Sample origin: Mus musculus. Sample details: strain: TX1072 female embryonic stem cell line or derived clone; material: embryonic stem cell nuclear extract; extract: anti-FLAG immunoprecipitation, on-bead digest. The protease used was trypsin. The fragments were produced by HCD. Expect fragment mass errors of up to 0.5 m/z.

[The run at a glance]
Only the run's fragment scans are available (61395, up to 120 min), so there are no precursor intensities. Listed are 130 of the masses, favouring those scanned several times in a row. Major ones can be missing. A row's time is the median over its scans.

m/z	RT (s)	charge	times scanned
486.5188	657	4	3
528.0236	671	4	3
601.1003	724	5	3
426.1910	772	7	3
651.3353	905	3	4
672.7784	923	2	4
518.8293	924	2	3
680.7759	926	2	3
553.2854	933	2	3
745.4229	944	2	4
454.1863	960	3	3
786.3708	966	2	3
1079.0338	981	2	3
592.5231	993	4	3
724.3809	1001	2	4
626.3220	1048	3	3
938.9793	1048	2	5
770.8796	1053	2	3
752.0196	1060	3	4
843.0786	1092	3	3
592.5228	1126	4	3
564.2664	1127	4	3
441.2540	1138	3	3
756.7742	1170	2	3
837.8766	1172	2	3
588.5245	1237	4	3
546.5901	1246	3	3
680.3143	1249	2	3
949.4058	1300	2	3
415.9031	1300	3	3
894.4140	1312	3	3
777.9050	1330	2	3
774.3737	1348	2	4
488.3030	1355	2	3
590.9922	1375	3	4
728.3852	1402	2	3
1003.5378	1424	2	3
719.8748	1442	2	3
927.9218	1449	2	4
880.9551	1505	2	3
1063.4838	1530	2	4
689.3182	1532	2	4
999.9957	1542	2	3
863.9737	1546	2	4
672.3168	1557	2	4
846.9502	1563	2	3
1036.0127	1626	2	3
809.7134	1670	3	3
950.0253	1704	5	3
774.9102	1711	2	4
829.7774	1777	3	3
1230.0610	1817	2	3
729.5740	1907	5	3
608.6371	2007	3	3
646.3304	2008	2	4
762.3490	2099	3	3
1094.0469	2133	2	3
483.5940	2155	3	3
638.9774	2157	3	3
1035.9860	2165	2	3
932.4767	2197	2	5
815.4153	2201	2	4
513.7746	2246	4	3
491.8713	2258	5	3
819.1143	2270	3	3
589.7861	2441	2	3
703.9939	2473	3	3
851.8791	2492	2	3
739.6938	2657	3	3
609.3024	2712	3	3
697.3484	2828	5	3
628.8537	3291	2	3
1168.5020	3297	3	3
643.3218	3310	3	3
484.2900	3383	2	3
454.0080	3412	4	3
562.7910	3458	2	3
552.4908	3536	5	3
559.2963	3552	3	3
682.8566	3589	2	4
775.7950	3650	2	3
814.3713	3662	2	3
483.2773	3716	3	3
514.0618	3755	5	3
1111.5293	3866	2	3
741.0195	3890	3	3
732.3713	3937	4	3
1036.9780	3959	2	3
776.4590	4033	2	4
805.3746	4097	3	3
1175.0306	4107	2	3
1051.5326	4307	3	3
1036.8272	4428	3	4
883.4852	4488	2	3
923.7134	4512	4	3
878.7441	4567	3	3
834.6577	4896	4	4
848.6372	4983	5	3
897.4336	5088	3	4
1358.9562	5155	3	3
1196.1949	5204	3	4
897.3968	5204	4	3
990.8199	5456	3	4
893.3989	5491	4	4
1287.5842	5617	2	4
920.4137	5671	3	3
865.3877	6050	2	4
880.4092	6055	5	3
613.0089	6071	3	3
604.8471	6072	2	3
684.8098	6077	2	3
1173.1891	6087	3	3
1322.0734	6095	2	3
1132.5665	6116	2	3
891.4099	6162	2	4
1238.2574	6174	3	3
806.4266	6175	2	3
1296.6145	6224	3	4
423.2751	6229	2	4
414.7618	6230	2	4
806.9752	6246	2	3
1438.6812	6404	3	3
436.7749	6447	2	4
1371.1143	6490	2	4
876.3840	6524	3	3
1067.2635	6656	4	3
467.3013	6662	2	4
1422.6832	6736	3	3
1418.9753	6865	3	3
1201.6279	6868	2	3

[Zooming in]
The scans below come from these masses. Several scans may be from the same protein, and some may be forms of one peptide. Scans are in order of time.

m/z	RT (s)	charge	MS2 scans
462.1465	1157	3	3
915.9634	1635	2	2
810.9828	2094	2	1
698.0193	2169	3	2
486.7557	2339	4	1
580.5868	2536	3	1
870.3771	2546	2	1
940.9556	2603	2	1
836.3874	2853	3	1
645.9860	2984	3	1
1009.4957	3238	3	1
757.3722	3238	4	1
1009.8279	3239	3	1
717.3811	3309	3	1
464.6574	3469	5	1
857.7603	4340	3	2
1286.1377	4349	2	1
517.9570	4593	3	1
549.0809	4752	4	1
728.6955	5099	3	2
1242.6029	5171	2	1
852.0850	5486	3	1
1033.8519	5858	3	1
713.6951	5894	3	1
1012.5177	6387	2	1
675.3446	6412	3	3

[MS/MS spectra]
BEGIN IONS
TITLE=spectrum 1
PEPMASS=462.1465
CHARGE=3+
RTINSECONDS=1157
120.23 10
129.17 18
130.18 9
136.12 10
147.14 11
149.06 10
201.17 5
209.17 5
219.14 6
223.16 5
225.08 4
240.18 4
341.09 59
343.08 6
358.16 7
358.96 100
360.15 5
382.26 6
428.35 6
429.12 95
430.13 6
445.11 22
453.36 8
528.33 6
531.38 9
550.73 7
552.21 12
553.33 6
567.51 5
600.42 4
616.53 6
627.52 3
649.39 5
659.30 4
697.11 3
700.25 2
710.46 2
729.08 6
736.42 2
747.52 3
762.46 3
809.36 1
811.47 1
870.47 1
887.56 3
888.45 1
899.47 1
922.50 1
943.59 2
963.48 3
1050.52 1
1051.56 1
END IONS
Peptide candidates: none found

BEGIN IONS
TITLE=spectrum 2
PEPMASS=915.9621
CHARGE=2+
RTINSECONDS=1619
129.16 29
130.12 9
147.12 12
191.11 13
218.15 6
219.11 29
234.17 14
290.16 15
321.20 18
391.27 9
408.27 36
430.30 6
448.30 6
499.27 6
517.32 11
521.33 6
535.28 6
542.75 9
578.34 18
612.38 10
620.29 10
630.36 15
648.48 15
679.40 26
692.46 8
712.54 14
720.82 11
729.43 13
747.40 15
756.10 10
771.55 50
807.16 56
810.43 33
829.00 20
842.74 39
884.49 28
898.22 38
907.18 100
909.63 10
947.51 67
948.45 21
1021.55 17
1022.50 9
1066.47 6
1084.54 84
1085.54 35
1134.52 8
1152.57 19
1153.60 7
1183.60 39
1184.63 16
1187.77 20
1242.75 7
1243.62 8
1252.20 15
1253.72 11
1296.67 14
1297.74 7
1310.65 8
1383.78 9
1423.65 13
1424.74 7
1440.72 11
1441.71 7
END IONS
Peptide candidates: {"FAATGSLVHHMTGLSSSK": "99%"}
Source protein: Polymerase delta-interacting protein 3 (Poldip3, Q8BG81)
Marked peaks:
| m/z | ion |
|---|---|
| 129.16 | y1-H2O |
| 147.12 | y1 |
| 191.11 | a2 |
| 219.11 | b2 |
| 234.17 | y2 |
| 290.16 | b3 |
| 321.20 | y3 |
| 391.27 | b4 |
| 408.27 | y4 |
| 430.30 | b5-H2O |
| 448.30 | b5 |
| 517.32 | b6-H2O |
| 521.33 | y5 |
| 535.28 | b6 |
| 542.75 | y10++ |
| 578.34 | y6 |
| 620.29 | a7 |
| 630.36 | b7-H2O |
| 648.48 | b7 |
| 679.40 | y7 |
| 692.46 | y13++ |
| 720.82 | y14++ |
| 729.43 | b8-H2O |
| 747.40 | b8 |
| 756.10 | b15++ |
| 771.55 | y15++ |
| 807.16 | y16++ |
| 810.43 | y8 |
| 842.74 | y17++ |
| 884.49 | b9 |
| 907.18 | precursor-H2O++ |
| 947.51 | y9 |
| 948.45 | y9 13C |
| 1021.55 | b10 |
| 1022.50 | b10 13C |
| 1066.47 | y10-H2O |
| 1084.54 | y10 |
| 1085.54 | y10 13C |
| 1134.52 | b11-H2O |
| 1152.57 | b11 |
| 1153.60 | b11 13C |
| 1183.60 | y11 |
| 1184.63 | y11 13C |
| 1253.72 | b12 |
| 1296.67 | y12 |
| 1297.74 | y12 13C |
| 1310.65 | b13 |
| 1383.78 | y13 |
| 1423.65 | b14 |
| 1424.74 | b14 13C |
| 1440.72 | y14 |
| 1441.71 | y14 13C |

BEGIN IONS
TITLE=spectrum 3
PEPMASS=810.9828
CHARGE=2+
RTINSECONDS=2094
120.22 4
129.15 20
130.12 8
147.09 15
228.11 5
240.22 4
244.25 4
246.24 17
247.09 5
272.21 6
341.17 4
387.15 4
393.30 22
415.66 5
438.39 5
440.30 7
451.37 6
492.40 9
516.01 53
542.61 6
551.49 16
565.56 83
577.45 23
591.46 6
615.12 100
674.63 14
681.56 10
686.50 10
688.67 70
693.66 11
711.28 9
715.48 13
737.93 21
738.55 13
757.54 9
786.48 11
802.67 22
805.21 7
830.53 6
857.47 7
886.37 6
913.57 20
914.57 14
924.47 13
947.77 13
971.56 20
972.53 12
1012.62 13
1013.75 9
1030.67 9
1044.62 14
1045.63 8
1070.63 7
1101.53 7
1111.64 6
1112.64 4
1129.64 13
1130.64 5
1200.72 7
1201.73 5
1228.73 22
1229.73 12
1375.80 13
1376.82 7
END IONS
Peptide candidates: {"ARLVHPGVAEVVFVK": "99%"}
Source protein: Polymerase delta-interacting protein 3 (Poldip3, Q8BG81)
Marked peaks:
| m/z | ion |
|---|---|
| 120.22 | Imm-F |
| 129.15 | y1-H2O |
| 147.09 | y1 |
| 246.24 | y2 |
| 341.17 | b3 |
| 393.30 | y3 |
| 440.30 | b4 |
| 451.37 | b9++ |
| 492.40 | y4 |
| 516.01 | b10++ |
| 565.56 | b11++ |
| 577.45 | b5 |
| 591.46 | y5 |
| 615.12 | b12++ |
| 674.63 | b6 |
| 688.67 | b13++ or y13-H2O++ |
| 737.93 | b14++ |
| 830.53 | b8 |
| 947.77 | y9 |
| 1012.62 | b10-H2O |
| 1013.75 | b10-H2O 13C |
| 1030.67 | b10 |
| 1044.62 | y10 |
| 1045.63 | y10 13C |
| 1111.64 | b11-H2O |
| 1129.64 | b11 |
| 1130.64 | b11 13C |
| 1200.72 | a12 |
| 1228.73 | b12 |
| 1229.73 | b12 13C |
| 1375.80 | b13 |

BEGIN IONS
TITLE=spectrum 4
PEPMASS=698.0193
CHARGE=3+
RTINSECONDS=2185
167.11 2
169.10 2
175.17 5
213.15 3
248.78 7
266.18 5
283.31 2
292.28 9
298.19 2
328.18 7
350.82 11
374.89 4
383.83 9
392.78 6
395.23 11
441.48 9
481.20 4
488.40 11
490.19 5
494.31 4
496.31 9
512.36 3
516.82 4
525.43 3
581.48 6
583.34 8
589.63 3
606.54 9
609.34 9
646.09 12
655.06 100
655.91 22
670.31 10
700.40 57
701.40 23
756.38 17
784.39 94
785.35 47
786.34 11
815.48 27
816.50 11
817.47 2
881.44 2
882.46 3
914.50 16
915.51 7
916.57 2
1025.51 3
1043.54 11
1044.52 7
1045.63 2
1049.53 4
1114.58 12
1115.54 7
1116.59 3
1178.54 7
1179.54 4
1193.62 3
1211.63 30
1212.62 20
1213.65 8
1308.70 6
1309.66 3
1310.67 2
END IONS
Peptide candidates: {"RGNPASSNPPAEVDPDTVLR": "99%"}
Source protein: Polymerase delta-interacting protein 3 (Poldip3, Q8BG81)
Marked peaks:
| m/z | ion |
|---|---|
| 175.17 | y1 |
| 213.15 | b4++ |
| 248.78 | b5++ |
| 292.28 | b6++ |
| 328.18 | b3 |
| 350.82 | y6++ |
| 383.83 | b8-H2O++ |
| 392.78 | b8++ |
| 441.48 | b9++ |
| 488.40 | y4 |
| 496.31 | b5 |
| 525.43 | b11++ |
| 583.34 | b6 |
| 606.54 | y11++ |
| 646.09 | y12-H2O++ |
| 655.06 | y12++ |
| 670.31 | b7 |
| 700.40 | y6 |
| 701.40 | y6 13C |
| 756.38 | a8 |
| 784.39 | b8 |
| 785.35 | b8 13C |
| 815.48 | y7 |
| 816.50 | y7 13C |
| 881.44 | b9 |
| 914.50 | y8 |
| 915.51 | y8 13C |
| 1025.51 | y9-H2O |
| 1043.54 | y9 |
| 1044.52 | y9 13C |
| 1049.53 | b11 |
| 1114.58 | y10 |
| 1115.54 | y10 13C |
| 1178.54 | b12 |
| 1179.54 | b12 13C |
| 1193.62 | y11-H2O |
| 1211.63 | y11 |
| 1212.62 | y11 13C |
| 1308.70 | y12 |
| 1309.66 | y12 13C |

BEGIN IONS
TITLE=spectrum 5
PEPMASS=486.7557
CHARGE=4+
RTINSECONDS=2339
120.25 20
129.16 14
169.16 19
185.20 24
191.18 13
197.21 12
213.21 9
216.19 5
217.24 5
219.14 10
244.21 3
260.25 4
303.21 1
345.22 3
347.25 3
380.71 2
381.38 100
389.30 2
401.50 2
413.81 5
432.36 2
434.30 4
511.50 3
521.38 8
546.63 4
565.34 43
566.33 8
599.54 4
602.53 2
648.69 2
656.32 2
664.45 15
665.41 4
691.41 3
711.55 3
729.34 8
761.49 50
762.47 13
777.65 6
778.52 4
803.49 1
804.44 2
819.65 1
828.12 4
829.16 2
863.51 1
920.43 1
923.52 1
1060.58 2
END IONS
Relative to scan 2, this peptide measures about 113.08 Da heavier. Recurring here: that scan's b2. Moved by the same mass: scan 2's y1 to 260.25 (y2 here), y2 to 347.25 (y3 here), y3 to 434.30 (y4 here), y4 to 521.38 (y5 here), y6 to 691.41 (y7 here).
Peptide candidates: {"FAATGSLVHHMTGLSSSKL": "99%"}
Source protein: Polymerase delta-interacting protein 3 (Poldip3, Q8BG81)
Marked peaks:
| m/z | ion |
|---|---|
| 120.25 | Imm-F |
| 191.18 | a2 |
| 219.14 | b2 |
| 260.25 | y2 |
| 347.25 | y3 |
| 434.30 | y4 |
| 511.50 | b10++ |
| 521.38 | y5 |
| 599.54 | y11++ |
| 691.41 | y7 |
| 729.34 | b8-H2O |
| 777.65 | y15++ |
| 828.12 | y16++ |
| 923.52 | y9 |
| 1060.58 | y10 |

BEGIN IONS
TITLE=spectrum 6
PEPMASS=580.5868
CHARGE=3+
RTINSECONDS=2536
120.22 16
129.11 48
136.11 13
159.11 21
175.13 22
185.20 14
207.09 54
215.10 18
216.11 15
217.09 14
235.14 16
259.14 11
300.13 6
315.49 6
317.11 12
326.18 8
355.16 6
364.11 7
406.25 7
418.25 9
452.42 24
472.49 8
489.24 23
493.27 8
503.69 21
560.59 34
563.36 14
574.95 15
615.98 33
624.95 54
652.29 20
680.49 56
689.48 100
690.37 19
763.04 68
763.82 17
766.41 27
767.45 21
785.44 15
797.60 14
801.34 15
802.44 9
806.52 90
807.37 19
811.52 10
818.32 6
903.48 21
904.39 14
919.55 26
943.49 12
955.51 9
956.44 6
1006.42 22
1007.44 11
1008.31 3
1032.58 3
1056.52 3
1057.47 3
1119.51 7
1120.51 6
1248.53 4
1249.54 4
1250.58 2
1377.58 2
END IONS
Peptide candidates: {"GASFEELCHNYAQDR": "99%"}
Source protein: Unconventional myosin-XVIIIa (Myo18a, Q9JMH9)
Marked peaks:
| m/z | ion |
|---|---|
| 120.22 | Imm-F |
| 129.11 | b2 |
| 136.11 | Imm-Y |
| 175.13 | y1 |
| 418.25 | y3 |
| 452.42 | y7++ |
| 489.24 | y4 |
| 503.69 | y8++ |
| 560.59 | y9++ |
| 574.95 | precursor-H2O+++ |
| 615.98 | y10-H2O++ |
| 624.95 | y10++ |
| 652.29 | y5 |
| 680.49 | y11-H2O++ |
| 689.48 | y11++ |
| 763.04 | y12++ |
| 766.41 | y6 |
| 806.52 | y13++ |
| 903.48 | y7 |
| 904.39 | y7 13C |
| 1006.42 | y8 |
| 1007.44 | y8 13C |
| 1119.51 | y9 |
| 1120.51 | y9 13C |
| 1248.53 | y10 |
| 1377.58 | y11 |

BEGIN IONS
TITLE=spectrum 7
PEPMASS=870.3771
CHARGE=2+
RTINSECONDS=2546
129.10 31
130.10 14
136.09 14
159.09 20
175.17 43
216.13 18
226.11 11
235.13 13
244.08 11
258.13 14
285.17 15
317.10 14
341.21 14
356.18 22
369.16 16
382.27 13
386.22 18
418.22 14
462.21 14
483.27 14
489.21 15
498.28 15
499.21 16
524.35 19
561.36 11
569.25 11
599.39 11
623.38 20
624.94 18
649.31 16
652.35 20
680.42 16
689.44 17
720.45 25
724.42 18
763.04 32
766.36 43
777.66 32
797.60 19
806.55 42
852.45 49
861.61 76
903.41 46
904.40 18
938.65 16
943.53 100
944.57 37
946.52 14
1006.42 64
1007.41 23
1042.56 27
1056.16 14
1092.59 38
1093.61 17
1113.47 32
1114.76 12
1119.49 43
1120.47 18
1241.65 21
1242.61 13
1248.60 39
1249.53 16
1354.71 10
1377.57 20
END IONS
Same neutral mass as scan 6, in a different charge state and at about the same time. The peaks in common include that scan's y8, y9, y10, y10++, y11, y11++, y12++ and y13++.
Peptide candidates: {"GASFEELCHNYAQDR": "99%"}
Source protein: Unconventional myosin-XVIIIa (Myo18a, Q9JMH9)
Marked peaks:
| m/z | ion |
|---|---|
| 129.10 | b2 |
| 136.09 | Imm-Y |
| 175.17 | y1 |
| 216.13 | b3 |
| 418.22 | y3 |
| 489.21 | y4 |
| 624.94 | y10++ |
| 652.35 | y5 |
| 680.42 | y11-H2O++ |
| 689.44 | y11++ |
| 763.04 | y12++ |
| 766.36 | y6 |
| 806.55 | y13++ |
| 861.61 | precursor-H2O++ |
| 903.41 | y7 |
| 904.40 | y7 13C |
| 1006.42 | y8 |
| 1007.41 | y8 13C |
| 1119.49 | y9 |
| 1120.47 | y9 13C |
| 1248.60 | y10 |
| 1249.53 | y10 13C |
| 1377.57 | y11 |

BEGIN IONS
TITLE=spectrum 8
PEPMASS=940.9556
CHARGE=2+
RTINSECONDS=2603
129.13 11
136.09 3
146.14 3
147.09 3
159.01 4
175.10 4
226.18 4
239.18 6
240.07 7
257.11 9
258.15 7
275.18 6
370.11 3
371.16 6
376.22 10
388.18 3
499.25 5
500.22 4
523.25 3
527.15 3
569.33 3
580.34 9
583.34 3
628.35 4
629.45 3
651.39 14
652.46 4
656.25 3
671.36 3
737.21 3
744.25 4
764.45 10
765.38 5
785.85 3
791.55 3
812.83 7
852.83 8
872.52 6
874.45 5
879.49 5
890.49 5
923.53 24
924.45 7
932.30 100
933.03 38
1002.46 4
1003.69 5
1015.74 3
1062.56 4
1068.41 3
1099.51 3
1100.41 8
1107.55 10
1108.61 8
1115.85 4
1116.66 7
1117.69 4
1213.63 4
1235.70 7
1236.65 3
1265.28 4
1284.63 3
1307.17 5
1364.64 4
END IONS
Peptide candidates: {"QQMEEKDLDIAGFTQK": "99%"}
Source protein: Unconventional myosin-XVIIIa (Myo18a, Q9JMH9)
Marked peaks:
| m/z | ion |
|---|---|
| 129.13 | y1-H2O |
| 147.09 | y1 |
| 239.18 | b2-H2O |
| 240.07 | b2-NH3 |
| 257.11 | b2 |
| 275.18 | y2 |
| 370.11 | b3-H2O |
| 371.16 | b3-NH3 |
| 376.22 | y3 |
| 388.18 | b3 |
| 499.25 | b4-H2O |
| 523.25 | y4 |
| 580.34 | y5 |
| 628.35 | b5-H2O |
| 651.39 | y6 |
| 652.46 | y6 13C |
| 764.45 | y7 |
| 765.38 | y7 13C |
| 879.49 | y8 |
| 932.30 | precursor-H2O++ |
| 1002.46 | b8 |
| 1099.51 | b9-H2O |
| 1100.41 | b9-NH3 |
| 1107.55 | y10 |
| 1108.61 | y10 13C |
| 1213.63 | b10-NH3 |
| 1235.70 | y11 |
| 1236.65 | y11 13C |
| 1284.63 | b11-NH3 |
| 1364.64 | y12 |

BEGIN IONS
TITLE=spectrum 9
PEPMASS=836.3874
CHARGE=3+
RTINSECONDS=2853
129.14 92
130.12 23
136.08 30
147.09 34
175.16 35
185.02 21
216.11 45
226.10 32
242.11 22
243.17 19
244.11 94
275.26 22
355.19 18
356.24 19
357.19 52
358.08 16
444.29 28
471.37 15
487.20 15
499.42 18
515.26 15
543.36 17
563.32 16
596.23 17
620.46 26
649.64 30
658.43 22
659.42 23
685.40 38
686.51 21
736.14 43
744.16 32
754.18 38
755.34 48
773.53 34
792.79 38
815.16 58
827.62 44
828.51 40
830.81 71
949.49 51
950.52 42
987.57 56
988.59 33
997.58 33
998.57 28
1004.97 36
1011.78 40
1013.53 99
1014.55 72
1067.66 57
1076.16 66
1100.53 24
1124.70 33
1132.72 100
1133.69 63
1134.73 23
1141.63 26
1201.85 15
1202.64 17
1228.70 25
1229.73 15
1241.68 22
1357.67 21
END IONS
Peptide candidates: {"NEIQNRLEEDQEDMN(+0.98)ELMKK": "50%", "NEIQNRLEEDQ(+0.98)EDMNELMKK": "25%", "NEIQNRLEEDQEDMNELMKK isolated at M+1": "5%"}
Source protein: Unconventional myosin-XVIIIa (Myo18a, Q9JMH9), if the peptide is right
Marked peaks under the best match:
| m/z | ion |
|---|---|
| 129.14 | y1-H2O |
| 147.09 | y1 |
| 216.11 | a2 |
| 226.10 | b2-H2O |
| 244.11 | b2 |
| 275.26 | y2 |
| 357.19 | b3 |
| 358.08 | b3 13C |
| 499.42 | b8++ |
| 685.40 | b11++ |
| 755.34 | b6 |
| 830.81 | precursor-H2O+++ |
| 997.58 | b8 |
| 1011.78 | y16++ |
| 1076.16 | y17++ |
| 1132.72 | y18++ |
| 1241.68 | b10 |

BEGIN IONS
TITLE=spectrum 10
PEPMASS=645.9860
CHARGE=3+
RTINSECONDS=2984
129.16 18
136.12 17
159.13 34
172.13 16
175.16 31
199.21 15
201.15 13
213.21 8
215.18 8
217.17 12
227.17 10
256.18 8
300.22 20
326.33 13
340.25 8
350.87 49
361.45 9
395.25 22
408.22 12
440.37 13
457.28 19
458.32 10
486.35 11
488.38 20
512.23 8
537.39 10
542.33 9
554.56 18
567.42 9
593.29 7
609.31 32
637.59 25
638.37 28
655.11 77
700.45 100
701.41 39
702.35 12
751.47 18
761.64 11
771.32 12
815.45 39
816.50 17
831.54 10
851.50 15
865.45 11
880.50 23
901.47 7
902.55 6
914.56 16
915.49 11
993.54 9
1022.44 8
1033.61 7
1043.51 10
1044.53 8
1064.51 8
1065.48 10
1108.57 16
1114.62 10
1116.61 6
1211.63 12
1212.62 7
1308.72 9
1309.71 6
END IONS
Compared with scan 4, the neutral mass is about 156.10 Da lighter. Recurring here: that scan's y6++, y7, y8, y9, y10, y11, y12 and y12++. Moved by the same mass: that scan's b3 to 172.13 (b2 here), b5 to 340.25 (b4 here), b12 to 1022.44 (b11 here).
Peptide candidates: {"GNPASSNPPAEVDPDTVLR": "99%"}
Source protein: Polymerase delta-interacting protein 3 (Poldip3, Q8BG81)
Marked peaks:
| m/z | ion |
|---|---|
| 172.13 | b2 |
| 175.16 | y1 |
| 340.25 | b4 |
| 350.87 | y6++ |
| 408.22 | y7++ |
| 488.38 | y4 |
| 512.23 | b11++ |
| 655.11 | y12++ |
| 700.45 | y6 |
| 701.41 | y6 13C |
| 815.45 | y7 |
| 816.50 | y7 13C |
| 914.56 | y8 |
| 915.49 | y8 13C |
| 1022.44 | b11 |
| 1043.51 | y9 |
| 1044.53 | y9 13C |
| 1114.62 | y10 |
| 1211.63 | y11 |
| 1212.62 | y11 13C |
| 1308.72 | y12 |
| 1309.71 | y12 13C |

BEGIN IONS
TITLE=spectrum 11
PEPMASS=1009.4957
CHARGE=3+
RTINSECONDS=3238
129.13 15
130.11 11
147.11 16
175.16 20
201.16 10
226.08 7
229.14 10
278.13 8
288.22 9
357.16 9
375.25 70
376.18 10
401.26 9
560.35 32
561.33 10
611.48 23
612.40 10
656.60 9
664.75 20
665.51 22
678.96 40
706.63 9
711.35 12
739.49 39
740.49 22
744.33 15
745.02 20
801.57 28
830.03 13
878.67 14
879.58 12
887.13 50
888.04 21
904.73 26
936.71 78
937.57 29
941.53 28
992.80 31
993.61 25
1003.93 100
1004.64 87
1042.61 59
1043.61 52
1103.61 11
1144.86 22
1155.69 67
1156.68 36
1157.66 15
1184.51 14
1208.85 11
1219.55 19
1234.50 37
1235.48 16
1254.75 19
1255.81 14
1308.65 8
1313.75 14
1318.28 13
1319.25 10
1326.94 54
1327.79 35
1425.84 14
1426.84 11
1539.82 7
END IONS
Peptide candidates: {"CLDGQPM(+15.99)KCNLHMNGNVITSDQPILLR": "98%"}
Source protein: Polymerase delta-interacting protein 3 (Poldip3, Q8BG81)
Marked peaks:
| m/z | ion |
|---|---|
| 175.16 | y1 |
| 201.16 | y3++ |
| 288.22 | y2 |
| 401.26 | y3 |
| 611.48 | y5 |
| 612.40 | y5 13C |
| 678.96 | b12++ |
| 739.49 | y6 |
| 740.49 | y6 13C |
| 744.33 | b13++ or b7-NH3 |
| 801.57 | b14++ |
| 830.03 | b15++ |
| 887.13 | b16++ |
| 904.73 | y16++ |
| 936.71 | b17++ |
| 941.53 | y8 |
| 992.80 | b18++ |
| 1042.61 | y9 |
| 1144.86 | b21++ |
| 1155.69 | y10 |
| 1156.68 | y10 13C |
| 1208.85 | b22++ |
| 1219.55 | b11 |
| 1254.75 | y11 |
| 1313.75 | b24++ |
| 1425.84 | y13 |
| 1539.82 | y14 |

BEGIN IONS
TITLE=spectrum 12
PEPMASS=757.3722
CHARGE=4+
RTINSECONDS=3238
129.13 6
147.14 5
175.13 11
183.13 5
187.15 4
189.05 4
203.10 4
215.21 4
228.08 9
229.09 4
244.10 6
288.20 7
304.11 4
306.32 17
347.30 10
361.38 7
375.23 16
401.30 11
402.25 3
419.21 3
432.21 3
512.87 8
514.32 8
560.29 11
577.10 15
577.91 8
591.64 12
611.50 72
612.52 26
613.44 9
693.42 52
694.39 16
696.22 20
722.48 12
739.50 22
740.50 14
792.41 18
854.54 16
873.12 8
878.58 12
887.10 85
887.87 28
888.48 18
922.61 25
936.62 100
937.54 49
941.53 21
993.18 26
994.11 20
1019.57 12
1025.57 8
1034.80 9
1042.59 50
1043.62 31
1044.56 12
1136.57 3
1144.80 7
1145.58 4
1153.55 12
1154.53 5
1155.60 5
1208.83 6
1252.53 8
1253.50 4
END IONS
Peptide candidates: {"CLDGQPM(+15.99)KCNLHMNGNVITSDQPILLR": "45%", "CLDGQPMKCNLHM(+15.99)NGNVITSDQPILLR": "40%"}
These differ only in where the modification sits.
Source protein: Polymerase delta-interacting protein 3 (Poldip3, Q8BG81)
Marked peaks under the best match:
| m/z | ion |
|---|---|
| 175.13 | y1 |
| 189.05 | a2 |
| 288.20 | y2 |
| 304.11 | a3 |
| 306.32 | y5++ |
| 401.30 | y3 |
| 402.25 | y3 13C |
| 514.32 | y4 |
| 591.64 | b16+++ |
| 611.50 | y5 |
| 612.52 | y5 13C |
| 696.22 | b19+++ |
| 722.48 | y6-NH3 |
| 739.50 | y6 |
| 792.41 | b14-H2O++ |
| 854.54 | y7 |
| 887.10 | b16++ |
| 936.62 | b17++ |
| 941.53 | y8 |
| 993.18 | b18++ |
| 1025.57 | y9-NH3 |
| 1042.59 | y9 |
| 1144.80 | b21++ |
| 1208.83 | b22++ |

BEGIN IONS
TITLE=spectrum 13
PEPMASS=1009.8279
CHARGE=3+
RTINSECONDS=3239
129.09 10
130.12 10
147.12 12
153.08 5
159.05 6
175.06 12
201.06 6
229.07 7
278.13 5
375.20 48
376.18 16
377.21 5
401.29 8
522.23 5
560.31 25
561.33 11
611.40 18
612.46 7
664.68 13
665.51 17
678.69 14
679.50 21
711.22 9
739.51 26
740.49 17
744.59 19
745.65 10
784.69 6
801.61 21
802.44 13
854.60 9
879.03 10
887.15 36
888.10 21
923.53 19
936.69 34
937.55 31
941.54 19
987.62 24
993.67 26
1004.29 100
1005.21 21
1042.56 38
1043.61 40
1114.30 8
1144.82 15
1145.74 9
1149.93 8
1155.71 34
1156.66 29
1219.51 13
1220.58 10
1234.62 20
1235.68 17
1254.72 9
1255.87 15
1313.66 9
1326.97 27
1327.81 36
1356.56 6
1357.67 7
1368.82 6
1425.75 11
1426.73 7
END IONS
Peptide candidates: {"CLDGQPM(+15.99)KCNLHMNGNVITSDQPILLR isolated at M+1": "85%", "CLDGQPM(+15.99)KCNLHMN(+0.98)GNVITSDQPILLR": "10%"}
A deamidated peptide is hard to tell from a heavier isotope of the unmodified one.
Source protein: Polymerase delta-interacting protein 3 (Poldip3, Q8BG81)
Marked peaks under the best match:
| m/z | ion |
|---|---|
| 175.06 | y1 |
| 201.06 | y3++ |
| 401.29 | y3 |
| 611.40 | y5 |
| 612.46 | y5 13C |
| 739.51 | y6 |
| 744.59 | b13++ |
| 801.61 | b14++ |
| 854.60 | y7 |
| 887.15 | b16++ |
| 923.53 | y8-H2O |
| 936.69 | b17++ |
| 941.54 | y8 |
| 1042.56 | y9 |
| 1043.61 | b19++ |
| 1144.82 | b21++ |
| 1155.71 | y10 |
| 1156.66 | y10 13C |
| 1219.51 | b11 |
| 1220.58 | b11 13C |
| 1254.72 | y11 |
| 1255.87 | y22++ |
| 1313.66 | b24++ |
| 1356.56 | b12 |
| 1357.67 | b12 13C |
| 1368.82 | y12 |
| 1425.75 | y13 |

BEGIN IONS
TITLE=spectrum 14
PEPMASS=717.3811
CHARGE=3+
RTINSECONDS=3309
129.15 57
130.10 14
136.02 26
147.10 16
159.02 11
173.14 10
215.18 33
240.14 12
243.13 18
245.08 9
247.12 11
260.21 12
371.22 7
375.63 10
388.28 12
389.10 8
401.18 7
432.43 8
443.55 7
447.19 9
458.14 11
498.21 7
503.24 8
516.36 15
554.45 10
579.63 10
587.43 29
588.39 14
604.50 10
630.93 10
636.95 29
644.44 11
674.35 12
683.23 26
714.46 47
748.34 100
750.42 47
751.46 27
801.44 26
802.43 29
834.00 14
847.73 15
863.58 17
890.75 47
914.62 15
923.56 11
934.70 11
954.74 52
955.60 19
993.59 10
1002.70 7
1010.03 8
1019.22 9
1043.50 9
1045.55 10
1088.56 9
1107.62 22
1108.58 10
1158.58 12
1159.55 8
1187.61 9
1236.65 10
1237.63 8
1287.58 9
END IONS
Peptide candidates: {"LEKSIDDLEDELYAQKLK": "99%"}
Source protein: Tropomyosin alpha-1 chain (Tpm1, P58771)
Marked peaks:
| m/z | ion |
|---|---|
| 129.15 | y1-H2O |
| 136.02 | Imm-Y |
| 147.10 | y1 |
| 215.18 | a2 |
| 243.13 | b2 |
| 260.21 | y2 |
| 371.22 | b3 |
| 388.28 | y3 |
| 401.18 | b7++ |
| 432.43 | y7++ |
| 458.14 | b4 or b8++ |
| 498.21 | y4-H2O |
| 516.36 | y4 |
| 554.45 | y9++ |
| 587.43 | y5 |
| 588.39 | y5 13C |
| 636.95 | y16+++ |
| 644.44 | b11++ |
| 750.42 | y6 |
| 751.46 | y6 13C |
| 801.44 | b7 |
| 863.58 | y7 |
| 890.75 | y15++ |
| 914.62 | b8 |
| 954.74 | y16++ |
| 993.59 | b17-H2O++ |
| 1002.70 | b17++ |
| 1010.03 | y17-H2O++ |
| 1019.22 | y17++ |
| 1043.50 | b9 |
| 1107.62 | y9 |
| 1108.58 | y9 13C |
| 1158.58 | b10 |
| 1159.55 | b10 13C |
| 1236.65 | y10 |
| 1237.63 | y10 13C |
| 1287.58 | b11 |

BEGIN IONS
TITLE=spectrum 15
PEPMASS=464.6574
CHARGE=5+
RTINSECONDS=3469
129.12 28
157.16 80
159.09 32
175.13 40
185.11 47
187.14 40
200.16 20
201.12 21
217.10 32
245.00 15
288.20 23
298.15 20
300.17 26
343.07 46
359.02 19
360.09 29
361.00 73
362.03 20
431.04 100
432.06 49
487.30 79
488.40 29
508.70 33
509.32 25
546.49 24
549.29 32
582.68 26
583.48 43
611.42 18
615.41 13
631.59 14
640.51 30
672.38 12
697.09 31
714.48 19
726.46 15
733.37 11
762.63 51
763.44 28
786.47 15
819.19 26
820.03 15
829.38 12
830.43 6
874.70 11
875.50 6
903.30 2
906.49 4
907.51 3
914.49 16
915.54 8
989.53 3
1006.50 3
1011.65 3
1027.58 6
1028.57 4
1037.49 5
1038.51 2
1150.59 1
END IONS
Peptide candidates: {"ALLADAQIMLDHLKNNAPSKR": "99%"}
Source protein: Unconventional myosin-XVIIIa (Myo18a, Q9JMH9)
Marked peaks:
| m/z | ion |
|---|---|
| 157.16 | a2 or y1-H2O |
| 175.13 | y1 |
| 185.11 | b2 |
| 298.15 | b3 |
| 487.30 | y4 |
| 488.40 | y4 13C |
| 508.70 | y13+++ |
| 546.49 | y14+++ |
| 640.51 | y11++ |
| 672.38 | y6 |
| 697.09 | y12++ |
| 762.63 | y13++ |
| 786.47 | y7 |
| 819.19 | y14++ |
| 914.49 | y8 |
| 915.54 | y8 13C |
| 1011.65 | y18++ |
| 1027.58 | y9 |
| 1028.57 | y9 13C |

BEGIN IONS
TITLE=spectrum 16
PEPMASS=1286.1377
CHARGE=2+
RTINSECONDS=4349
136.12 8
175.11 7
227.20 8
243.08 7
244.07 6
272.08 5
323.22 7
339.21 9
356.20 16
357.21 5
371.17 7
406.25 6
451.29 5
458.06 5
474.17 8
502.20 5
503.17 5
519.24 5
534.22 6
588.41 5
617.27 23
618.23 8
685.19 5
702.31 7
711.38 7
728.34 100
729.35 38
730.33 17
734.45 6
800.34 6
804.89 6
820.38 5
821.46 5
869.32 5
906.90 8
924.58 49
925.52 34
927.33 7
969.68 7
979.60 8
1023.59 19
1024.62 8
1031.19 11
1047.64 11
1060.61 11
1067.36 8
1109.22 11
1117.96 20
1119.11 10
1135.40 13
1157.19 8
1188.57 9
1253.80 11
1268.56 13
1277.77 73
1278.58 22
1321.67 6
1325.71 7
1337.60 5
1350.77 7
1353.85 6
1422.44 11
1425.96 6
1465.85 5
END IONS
Peptide candidates: {"QNLYDLDEDDDIVVPVPPKQMK": "99%"}
Source protein: Polymerase delta-interacting protein 3 (Poldip3, Q8BG81)
Marked peaks:
| m/z | ion |
|---|---|
| 136.12 | Imm-Y |
| 243.08 | b2 |
| 339.21 | b3-NH3 |
| 356.20 | b3 |
| 357.21 | b3 13C |
| 406.25 | y3 |
| 502.20 | b4-NH3 |
| 519.24 | b4 |
| 534.22 | y4 |
| 617.27 | b5-NH3 |
| 618.23 | b5-NH3 13C |
| 711.38 | y6-NH3 |
| 728.34 | y6 |
| 729.35 | y6 13C |
| 924.58 | y8 |
| 925.52 | y8 13C |
| 969.68 | y17++ |
| 1023.59 | y9 |
| 1024.62 | y9 13C |
| 1350.77 | y12 |
| 1465.85 | y13 |

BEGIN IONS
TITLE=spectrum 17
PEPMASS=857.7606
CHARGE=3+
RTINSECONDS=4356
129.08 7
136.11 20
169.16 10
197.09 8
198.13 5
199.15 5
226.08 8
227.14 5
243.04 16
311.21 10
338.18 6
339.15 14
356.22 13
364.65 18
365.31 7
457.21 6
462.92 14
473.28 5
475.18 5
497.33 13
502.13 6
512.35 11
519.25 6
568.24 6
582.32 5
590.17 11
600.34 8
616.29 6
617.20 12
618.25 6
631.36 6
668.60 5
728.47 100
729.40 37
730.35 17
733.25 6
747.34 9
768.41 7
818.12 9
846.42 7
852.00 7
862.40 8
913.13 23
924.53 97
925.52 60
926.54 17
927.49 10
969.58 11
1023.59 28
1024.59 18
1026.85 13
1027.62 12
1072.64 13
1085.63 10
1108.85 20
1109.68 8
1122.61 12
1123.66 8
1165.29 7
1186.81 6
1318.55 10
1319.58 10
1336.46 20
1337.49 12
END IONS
Same neutral mass as scan 16, at another charge and at about the same time. Shared peaks include that scan's b2, b3, b4, y6, y8, y9 and y17++.
Peptide candidates: {"QNLYDLDEDDDIVVPVPPKQMK": "99%"}
Source protein: Polymerase delta-interacting protein 3 (Poldip3, Q8BG81)
Marked peaks:
| m/z | ion |
|---|---|
| 129.08 | y1-H2O |
| 136.11 | Imm-Y |
| 226.08 | b2-NH3 |
| 243.04 | b2 |
| 338.18 | b3-H2O |
| 339.15 | b3-NH3 |
| 356.22 | b3 |
| 364.65 | y6++ |
| 462.92 | y8++ |
| 502.13 | b4-NH3 |
| 512.35 | y9++ |
| 519.25 | b4 |
| 616.29 | b5-H2O |
| 617.20 | b5-NH3 |
| 618.25 | b5-NH3 13C |
| 631.36 | y5 |
| 728.47 | y6 |
| 729.40 | y6 13C |
| 747.34 | b6 |
| 846.42 | y15-H2O++ |
| 852.00 | precursor-H2O+++ |
| 862.40 | b7 |
| 913.13 | y16++ |
| 924.53 | y8 |
| 925.52 | y8 13C |
| 969.58 | y17++ |
| 1023.59 | y9 |
| 1024.59 | y9 13C |
| 1026.85 | y18++ |
| 1108.85 | y19++ |
| 1122.61 | y10 |
| 1123.66 | y10 13C |
| 1165.29 | y20++ |
| 1336.46 | b11 |
| 1337.49 | b11 13C |

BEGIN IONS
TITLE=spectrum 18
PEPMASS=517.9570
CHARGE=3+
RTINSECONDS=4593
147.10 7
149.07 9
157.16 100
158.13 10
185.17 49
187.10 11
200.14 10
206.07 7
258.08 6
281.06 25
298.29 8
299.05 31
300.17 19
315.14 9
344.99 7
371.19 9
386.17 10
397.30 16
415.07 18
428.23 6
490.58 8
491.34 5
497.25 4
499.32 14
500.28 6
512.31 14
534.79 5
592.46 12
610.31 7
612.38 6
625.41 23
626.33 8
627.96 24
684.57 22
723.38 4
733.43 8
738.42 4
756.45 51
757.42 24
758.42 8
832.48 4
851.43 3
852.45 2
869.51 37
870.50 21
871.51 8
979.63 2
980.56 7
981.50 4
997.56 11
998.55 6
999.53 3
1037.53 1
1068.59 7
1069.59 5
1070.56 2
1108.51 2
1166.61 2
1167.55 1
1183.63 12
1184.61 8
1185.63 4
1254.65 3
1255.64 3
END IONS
Against scan 15, this peptide measures about 767.40 Da lighter. Shared peaks include that scan's b2 and b3. Shifted by that mass, divided by the ion's charge: that scan's y8 to 147.10 (y1 here), y18++ to 627.96 (y11++ here).
Peptide candidates: {"ALLADAQIMLDHLK": "99%"}
Source protein: Unconventional myosin-XVIIIa (Myo18a, Q9JMH9)
Marked peaks:
| m/z | ion |
|---|---|
| 147.10 | y1 |
| 157.16 | a2 |
| 185.17 | b2 |
| 298.29 | b3 |
| 397.30 | y3 |
| 499.32 | y8++ |
| 512.31 | y4 |
| 534.79 | y9++ |
| 592.46 | y10++ |
| 625.41 | y5 |
| 626.33 | y5 13C |
| 627.96 | y11++ |
| 684.57 | y12++ |
| 738.42 | y6-H2O |
| 756.45 | y6 |
| 757.42 | y6 13C |
| 869.51 | y7 |
| 870.50 | y7 13C |
| 979.63 | y8-H2O |
| 980.56 | y8-NH3 |
| 981.50 | y8-NH3 13C |
| 997.56 | y8 |
| 998.55 | y8 13C |
| 1068.59 | y9 |
| 1069.59 | y9 13C |
| 1166.61 | y10-NH3 |
| 1167.55 | y10-NH3 13C |
| 1183.63 | y10 |
| 1184.61 | y10 13C |
| 1254.65 | y11 |
| 1255.64 | y11 13C |

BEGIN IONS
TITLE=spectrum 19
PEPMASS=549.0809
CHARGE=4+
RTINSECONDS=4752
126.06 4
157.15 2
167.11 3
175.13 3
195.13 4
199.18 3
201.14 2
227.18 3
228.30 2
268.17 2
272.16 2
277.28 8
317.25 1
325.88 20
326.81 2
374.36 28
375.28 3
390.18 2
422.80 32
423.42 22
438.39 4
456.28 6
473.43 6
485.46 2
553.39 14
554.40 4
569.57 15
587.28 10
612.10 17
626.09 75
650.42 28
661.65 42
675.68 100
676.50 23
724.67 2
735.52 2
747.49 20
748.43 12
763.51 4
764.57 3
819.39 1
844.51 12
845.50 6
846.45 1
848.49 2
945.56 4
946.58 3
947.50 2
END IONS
Peptide candidates: {"RFPADLRLPALVPPPPPALR": "99%"}
Source protein: Unconventional myosin-XVIIIa (Myo18a, Q9JMH9)
Marked peaks:
| m/z | ion |
|---|---|
| 157.15 | y1-H2O |
| 175.13 | y1 |
| 277.28 | y5++ |
| 325.88 | y6++ |
| 374.36 | y7++ |
| 422.80 | y8++ |
| 456.28 | y4 |
| 485.46 | b8++ |
| 553.39 | y5 |
| 554.40 | y5 13C |
| 569.57 | b10++ |
| 587.28 | b5 |
| 626.09 | b11++ |
| 650.42 | y6 |
| 675.68 | b12++ |
| 747.49 | y7 |
| 748.43 | y7 13C |
| 763.51 | b14-H2O++ |
| 844.51 | y8 |
| 845.50 | y8 13C |
| 945.56 | y18++ |

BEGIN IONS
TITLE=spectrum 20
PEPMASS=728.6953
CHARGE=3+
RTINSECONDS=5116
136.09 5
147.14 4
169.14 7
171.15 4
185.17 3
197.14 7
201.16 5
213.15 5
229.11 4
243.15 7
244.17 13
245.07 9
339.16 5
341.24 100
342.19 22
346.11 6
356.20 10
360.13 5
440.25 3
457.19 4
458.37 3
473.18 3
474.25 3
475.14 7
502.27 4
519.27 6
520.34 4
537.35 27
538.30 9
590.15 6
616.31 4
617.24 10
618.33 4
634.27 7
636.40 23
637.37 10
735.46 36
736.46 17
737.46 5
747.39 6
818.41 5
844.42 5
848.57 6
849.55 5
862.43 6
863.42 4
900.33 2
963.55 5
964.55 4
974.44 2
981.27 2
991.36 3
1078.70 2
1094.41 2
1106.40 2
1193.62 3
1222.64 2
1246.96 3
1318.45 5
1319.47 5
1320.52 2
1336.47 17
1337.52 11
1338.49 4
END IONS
Compared with scan 17, this peptide measures about 387.20 Da lighter. Recurring here: that scan's b2, b3, b4, b6, b7 and b11. Shifted by that mass, divided by the ion's charge: scan 17's y5 to 244.17 (y2 here), y6 to 341.24 (y3 here), y6++ to 171.15 (y3++ here), y8 to 537.35 (y5 here), y9 to 636.40 (y6 here).
Peptide candidates: {"QNLYDLDEDDDIVVPVPPK": "99%"}
Source protein: Polymerase delta-interacting protein 3 (Poldip3, Q8BG81)
Marked peaks:
| m/z | ion |
|---|---|
| 136.09 | Imm-Y |
| 147.14 | y1 |
| 171.15 | y3++ |
| 243.15 | b2 |
| 244.17 | y2 |
| 339.16 | b3-NH3 |
| 341.24 | y3 |
| 356.20 | b3 |
| 440.25 | y4 |
| 502.27 | b4-NH3 |
| 519.27 | b4 |
| 537.35 | y5 |
| 538.30 | y5 13C |
| 616.31 | b5-H2O |
| 617.24 | b5-NH3 |
| 618.33 | b5-NH3 13C |
| 634.27 | b5 |
| 636.40 | y6 |
| 637.37 | y6 13C |
| 735.46 | y7 |
| 736.46 | y7 13C |
| 747.39 | b6 |
| 844.42 | b7-H2O |
| 848.57 | y8 |
| 862.43 | b7 |
| 863.42 | b7 13C |
| 963.55 | y9 |
| 974.44 | b8-NH3 |
| 991.36 | b8 |
| 1078.70 | y10 |
| 1106.40 | b9 |
| 1193.62 | y11 |
| 1319.47 | b11-NH3 |
| 1320.52 | b11-NH3 13C |
| 1336.47 | b11 |
| 1337.52 | b11 13C |

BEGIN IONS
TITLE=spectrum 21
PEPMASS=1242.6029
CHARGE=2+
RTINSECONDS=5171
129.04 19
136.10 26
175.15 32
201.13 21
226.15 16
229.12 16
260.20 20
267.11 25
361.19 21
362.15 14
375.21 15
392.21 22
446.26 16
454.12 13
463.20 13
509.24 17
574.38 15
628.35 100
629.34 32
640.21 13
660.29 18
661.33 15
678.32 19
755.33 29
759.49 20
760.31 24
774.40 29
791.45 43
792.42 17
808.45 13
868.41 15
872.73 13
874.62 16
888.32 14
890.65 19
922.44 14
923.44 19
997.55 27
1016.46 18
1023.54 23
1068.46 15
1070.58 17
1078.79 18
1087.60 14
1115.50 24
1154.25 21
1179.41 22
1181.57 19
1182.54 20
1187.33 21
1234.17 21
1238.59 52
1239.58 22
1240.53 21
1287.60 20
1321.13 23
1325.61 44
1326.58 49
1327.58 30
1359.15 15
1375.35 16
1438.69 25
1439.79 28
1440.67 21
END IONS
Peptide candidates: {"HELEMDLESLEAANQSLQADLK": "99%"}
Source protein: Unconventional myosin-XVIIIa (Myo18a, Q9JMH9)
Marked peaks:
| m/z | ion |
|---|---|
| 129.04 | y1-H2O |
| 260.20 | y2 |
| 267.11 | b2 |
| 375.21 | y3 |
| 446.26 | y4 |
| 509.24 | b4 |
| 574.38 | y5 |
| 640.21 | b5 |
| 755.33 | b6 |
| 774.40 | y7 |
| 868.41 | b7 |
| 997.55 | b8 |
| 1016.46 | y9 |
| 1070.58 | y10-NH3 |
| 1087.60 | y10 |
| 1287.60 | y12 |
| 1326.58 | b11 |
| 1327.58 | b11 13C |

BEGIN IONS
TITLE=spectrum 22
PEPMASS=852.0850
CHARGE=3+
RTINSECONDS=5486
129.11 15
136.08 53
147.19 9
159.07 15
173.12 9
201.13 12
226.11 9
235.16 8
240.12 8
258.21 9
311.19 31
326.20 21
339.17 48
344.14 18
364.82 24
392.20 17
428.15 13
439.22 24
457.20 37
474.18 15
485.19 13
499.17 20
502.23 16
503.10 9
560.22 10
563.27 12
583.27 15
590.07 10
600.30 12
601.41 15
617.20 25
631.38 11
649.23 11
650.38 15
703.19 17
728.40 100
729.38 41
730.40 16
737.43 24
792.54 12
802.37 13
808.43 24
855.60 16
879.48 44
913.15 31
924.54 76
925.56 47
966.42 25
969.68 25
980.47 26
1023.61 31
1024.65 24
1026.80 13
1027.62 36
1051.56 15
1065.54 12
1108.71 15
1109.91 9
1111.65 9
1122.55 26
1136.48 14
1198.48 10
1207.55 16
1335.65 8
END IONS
Relative to scan 17, the neutral mass is about 17.03 Da lighter. Recurring here: scan 17's y6, y6++, y8, y9, y10, y16++, y17++ and y19++. Shifted by that mass: scan 17's b2 to 226.11, b3 to 339.17, b4 to 502.23.
Peptide candidates: {"(-17.03)-QNLYDLDEDDDIVVPVPPKQMK": "99%"}
Source protein: Polymerase delta-interacting protein 3 (Poldip3, Q8BG81)
Marked peaks:
| m/z | ion |
|---|---|
| 129.11 | y1-H2O |
| 136.08 | Imm-Y |
| 147.19 | y1 |
| 226.11 | b2 |
| 311.19 | a3 |
| 339.17 | b3 |
| 364.82 | y6++ |
| 474.18 | a4 |
| 485.19 | b4-NH3 |
| 502.23 | b4 |
| 600.30 | b5-NH3 |
| 617.20 | b5 |
| 631.38 | y5 |
| 728.40 | y6 |
| 729.38 | y6 13C |
| 855.60 | y15++ or b15-H2O++ |
| 913.15 | y16++ |
| 924.54 | y8 |
| 925.56 | y8 13C |
| 969.68 | y17++ |
| 1023.61 | y9 |
| 1024.65 | y9 13C |
| 1108.71 | y19++ |
| 1122.55 | y10 |

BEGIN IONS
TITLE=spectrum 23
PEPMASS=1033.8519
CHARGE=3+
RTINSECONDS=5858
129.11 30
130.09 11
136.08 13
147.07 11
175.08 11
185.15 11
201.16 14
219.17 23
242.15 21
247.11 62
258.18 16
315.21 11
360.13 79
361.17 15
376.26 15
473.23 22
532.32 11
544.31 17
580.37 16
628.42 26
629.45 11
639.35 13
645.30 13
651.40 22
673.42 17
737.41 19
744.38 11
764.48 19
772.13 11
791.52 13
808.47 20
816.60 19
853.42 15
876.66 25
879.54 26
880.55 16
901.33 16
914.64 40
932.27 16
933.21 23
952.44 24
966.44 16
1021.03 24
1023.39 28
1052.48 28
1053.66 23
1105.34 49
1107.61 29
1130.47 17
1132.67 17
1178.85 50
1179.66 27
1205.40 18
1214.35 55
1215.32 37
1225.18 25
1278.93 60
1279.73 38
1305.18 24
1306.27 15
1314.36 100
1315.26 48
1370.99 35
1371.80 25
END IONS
Relative to scan 8, this peptide measures about 1218.64 Da heavier. The peaks in common include scan 8's y1, y3, y5, y6, y7, y8 and y10.
Peptide candidates: {"DMLLAEAFSLKQQMEEKDLDIAGFTQK": "99%"}
Source protein: Unconventional myosin-XVIIIa (Myo18a, Q9JMH9)
Marked peaks:
| m/z | ion |
|---|---|
| 129.11 | y1-H2O |
| 147.07 | y1 |
| 219.17 | a2 |
| 247.11 | b2 |
| 258.18 | y2-NH3 |
| 360.13 | b3 |
| 361.17 | b3 13C |
| 376.26 | y3 |
| 473.23 | b4 |
| 544.31 | b5 |
| 580.37 | y5 |
| 651.40 | y6 |
| 673.42 | b6 |
| 737.41 | y19+++ |
| 744.38 | b7 |
| 764.48 | y7 |
| 879.54 | y8 |
| 880.55 | y8 13C |
| 933.21 | b16++ |
| 1105.34 | y19++ |
| 1107.61 | y10 |
| 1178.85 | y20++ |
| 1214.35 | y21++ |
| 1225.18 | b21++ |
| 1278.93 | y22++ |
| 1314.36 | y23++ |
| 1370.99 | y24++ |

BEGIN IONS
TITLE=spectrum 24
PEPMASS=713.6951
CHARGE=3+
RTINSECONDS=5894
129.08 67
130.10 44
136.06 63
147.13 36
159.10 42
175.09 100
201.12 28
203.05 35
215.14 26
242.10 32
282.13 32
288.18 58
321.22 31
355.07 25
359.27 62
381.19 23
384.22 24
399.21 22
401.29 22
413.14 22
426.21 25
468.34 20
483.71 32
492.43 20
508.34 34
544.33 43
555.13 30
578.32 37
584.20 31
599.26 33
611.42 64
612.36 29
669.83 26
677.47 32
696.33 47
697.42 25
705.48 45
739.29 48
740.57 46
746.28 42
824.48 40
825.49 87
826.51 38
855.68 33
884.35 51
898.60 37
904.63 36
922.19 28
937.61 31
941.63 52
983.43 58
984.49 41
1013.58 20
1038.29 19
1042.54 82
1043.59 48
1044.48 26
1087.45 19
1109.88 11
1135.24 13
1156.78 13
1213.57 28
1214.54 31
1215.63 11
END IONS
Compared with scan 11, the neutral mass is about 887.40 Da lighter. The peaks in common include scan 11's y1, y2, y3 and y5.
Peptide candidates: {"CNLHMNGNVITSDQ(+0.98)PILLR": "75%", "CNLHMN(+0.98)GNVITSDQPILLR": "10%"}
These differ only in where the modification sits.
Source protein: Polymerase delta-interacting protein 3 (Poldip3, Q8BG81)
Marked peaks under the best match:
| m/z | ion |
|---|---|
| 175.09 | y1 |
| 201.12 | y3++ or b2-NH3 |
| 288.18 | y2 |
| 384.22 | y3-NH3 |
| 401.29 | y3 |
| 468.34 | b4 |
| 492.43 | b9++ |
| 599.26 | b5 or b11++ |
| 611.42 | y5 |
| 612.36 | y5 13C |
| 740.57 | y6 |
| 855.68 | y7 |
| 884.35 | b8 |
| 983.43 | b9 |
| 984.49 | b9 13C |
| 1156.78 | y10 |

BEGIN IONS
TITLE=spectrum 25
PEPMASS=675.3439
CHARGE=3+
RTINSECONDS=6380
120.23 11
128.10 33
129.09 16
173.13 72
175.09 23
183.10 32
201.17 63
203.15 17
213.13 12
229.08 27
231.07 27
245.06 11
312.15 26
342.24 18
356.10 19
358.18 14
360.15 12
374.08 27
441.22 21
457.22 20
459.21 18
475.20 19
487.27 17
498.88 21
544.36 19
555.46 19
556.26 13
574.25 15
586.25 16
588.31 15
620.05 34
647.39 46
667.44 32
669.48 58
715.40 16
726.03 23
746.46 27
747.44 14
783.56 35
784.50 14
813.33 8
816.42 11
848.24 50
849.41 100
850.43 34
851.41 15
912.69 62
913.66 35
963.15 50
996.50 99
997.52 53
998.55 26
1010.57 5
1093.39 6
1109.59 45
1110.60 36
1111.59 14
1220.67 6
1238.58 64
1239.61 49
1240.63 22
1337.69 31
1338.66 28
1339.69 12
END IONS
Peptide candidates: {"VTEEDIVELFCVCGALKR": "99%"}
Source protein: Polymerase delta-interacting protein 3 (Poldip3, Q8BG81)
Marked peaks:
| m/z | ion |
|---|---|
| 173.13 | a2 |
| 175.09 | y1 |
| 183.10 | b2-H2O |
| 201.17 | b2 |
| 312.15 | b3-H2O |
| 441.22 | b4-H2O |
| 459.21 | b4 |
| 487.27 | y4 |
| 498.88 | y9++ |
| 544.36 | y5 |
| 555.46 | y10++ |
| 574.25 | b5 |
| 588.31 | b10++ |
| 620.05 | y11++ |
| 647.39 | y6 |
| 726.03 | y13++ |
| 746.46 | y7 |
| 747.44 | y7 13C |
| 783.56 | y14++ |
| 848.24 | y15++ |
| 849.41 | y8 |
| 850.43 | y8 13C |
| 912.69 | y16++ |
| 963.15 | y17++ |
| 996.50 | y9 |
| 997.52 | y9 13C |
| 1010.57 | b9-H2O |
| 1109.59 | y10 |
| 1110.60 | y10 13C |
| 1220.67 | y11-H2O |
| 1238.58 | y11 |
| 1239.61 | y11 13C |
| 1337.69 | y12 |
| 1338.66 | y12 13C |

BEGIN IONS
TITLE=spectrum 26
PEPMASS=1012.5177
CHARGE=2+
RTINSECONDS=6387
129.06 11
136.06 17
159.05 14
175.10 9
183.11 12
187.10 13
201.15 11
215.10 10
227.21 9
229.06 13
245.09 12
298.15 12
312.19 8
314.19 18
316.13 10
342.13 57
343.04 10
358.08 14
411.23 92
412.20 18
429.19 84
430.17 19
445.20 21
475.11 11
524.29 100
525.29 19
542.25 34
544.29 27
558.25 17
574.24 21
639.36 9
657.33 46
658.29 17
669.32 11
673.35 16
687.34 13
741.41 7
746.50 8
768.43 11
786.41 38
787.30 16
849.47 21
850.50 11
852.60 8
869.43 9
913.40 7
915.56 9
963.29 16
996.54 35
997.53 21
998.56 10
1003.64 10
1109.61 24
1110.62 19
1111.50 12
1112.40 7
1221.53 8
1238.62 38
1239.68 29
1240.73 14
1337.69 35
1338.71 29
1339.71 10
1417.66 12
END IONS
Same neutral mass as scan 25, in a different charge state and at about the same time. Shared peaks include that scan's y1, y5, y7, y8, y9, y10, y11 and y12.
Peptide candidates: {"VTEEDIVELFCVCGALKR": "99%"}
Source protein: Polymerase delta-interacting protein 3 (Poldip3, Q8BG81)
Marked peaks:
| m/z | ion |
|---|---|
| 175.10 | y1 |
| 183.11 | b2-H2O |
| 201.15 | b2 |
| 312.19 | b3-H2O |
| 544.29 | y5 |
| 574.24 | b5 |
| 669.32 | b6-H2O |
| 687.34 | b6 |
| 746.50 | y7 |
| 768.43 | b7-H2O |
| 786.41 | b7 |
| 787.30 | b7 13C |
| 849.47 | y8 |
| 850.50 | y8 13C |
| 915.56 | b8 |
| 996.54 | y9 |
| 997.53 | y9 13C |
| 1003.64 | precursor-H2O++ |
| 1109.61 | y10 |
| 1110.62 | y10 13C |
| 1221.53 | y11-NH3 |
| 1238.62 | y11 |
| 1239.68 | y11 13C |
| 1337.69 | y12 |
| 1338.71 | y12 13C |

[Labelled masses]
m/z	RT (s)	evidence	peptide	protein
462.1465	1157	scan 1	unassigned	-
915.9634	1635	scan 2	FAATGSLVHHMTGLSSSK	Poldip3
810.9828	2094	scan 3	ARLVHPGVAEVVFVK	Poldip3
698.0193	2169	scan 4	RGNPASSNPPAEVDPDTVLR	Poldip3
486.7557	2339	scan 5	FAATGSLVHHMTGLSSSKL	Poldip3
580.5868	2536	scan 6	GASFEELCHNYAQDR	Myo18a
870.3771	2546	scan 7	GASFEELCHNYAQDR	Myo18a
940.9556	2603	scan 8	QQMEEKDLDIAGFTQK	Myo18a
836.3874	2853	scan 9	NEIQNRLEEDQEDMN(+0.98)ELMKK (only a guess)	Myo18a, if the peptide is right
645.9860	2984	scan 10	GNPASSNPPAEVDPDTVLR	Poldip3
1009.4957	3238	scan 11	CLDGQPM(+15.99)KCNLHMNGNVITSDQPILLR	Poldip3
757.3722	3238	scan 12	CLDGQPM(+15.99)KCNLHMNGNVITSDQPILLR (site uncertain)	Poldip3
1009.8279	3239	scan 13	CLDGQPM(+15.99)KCNLHMNGNVITSDQPILLR isolated at M+1	Poldip3
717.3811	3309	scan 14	LEKSIDDLEDELYAQKLK	Tpm1
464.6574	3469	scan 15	ALLADAQIMLDHLKNNAPSKR	Myo18a
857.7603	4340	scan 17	QNLYDLDEDDDIVVPVPPKQMK	Poldip3
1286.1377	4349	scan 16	QNLYDLDEDDDIVVPVPPKQMK	Poldip3
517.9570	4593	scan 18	ALLADAQIMLDHLK	Myo18a
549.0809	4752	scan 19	RFPADLRLPALVPPPPPALR	Myo18a
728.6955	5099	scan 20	QNLYDLDEDDDIVVPVPPK	Poldip3
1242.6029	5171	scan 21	HELEMDLESLEAANQSLQADLK	Myo18a
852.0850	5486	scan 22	(-17.03)-QNLYDLDEDDDIVVPVPPKQMK	Poldip3
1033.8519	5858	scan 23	DMLLAEAFSLKQQMEEKDLDIAGFTQK	Myo18a
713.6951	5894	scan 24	CNLHMNGNVITSDQ(+0.98)PILLR (site uncertain)	Poldip3
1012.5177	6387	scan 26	VTEEDIVELFCVCGALKR	Poldip3
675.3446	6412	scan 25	VTEEDIVELFCVCGALKR	Poldip3

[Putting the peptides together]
- Scans 2, 3, 4, 5, 10, 11, 12, 13, 16, 17, 20, 22, 24, 25 and 26: 10 peptides of Polymerase delta-interacting protein 3 (Poldip3, Q8BG81). These scans cover residues 179-219, 291-323, 338-364 and 380-399 of its 420 residues.
- Scans 6, 7, 8, 15, 18, 19, 21 and 23: 7 peptides of Unconventional myosin-XVIIIa (Myo18a, Q9JMH9). These scans cover residues 200-219, 802-816, 1485-1511, 1659-1679 and 1898-1919 of its 2050 residues. Scan 9 may belong here too.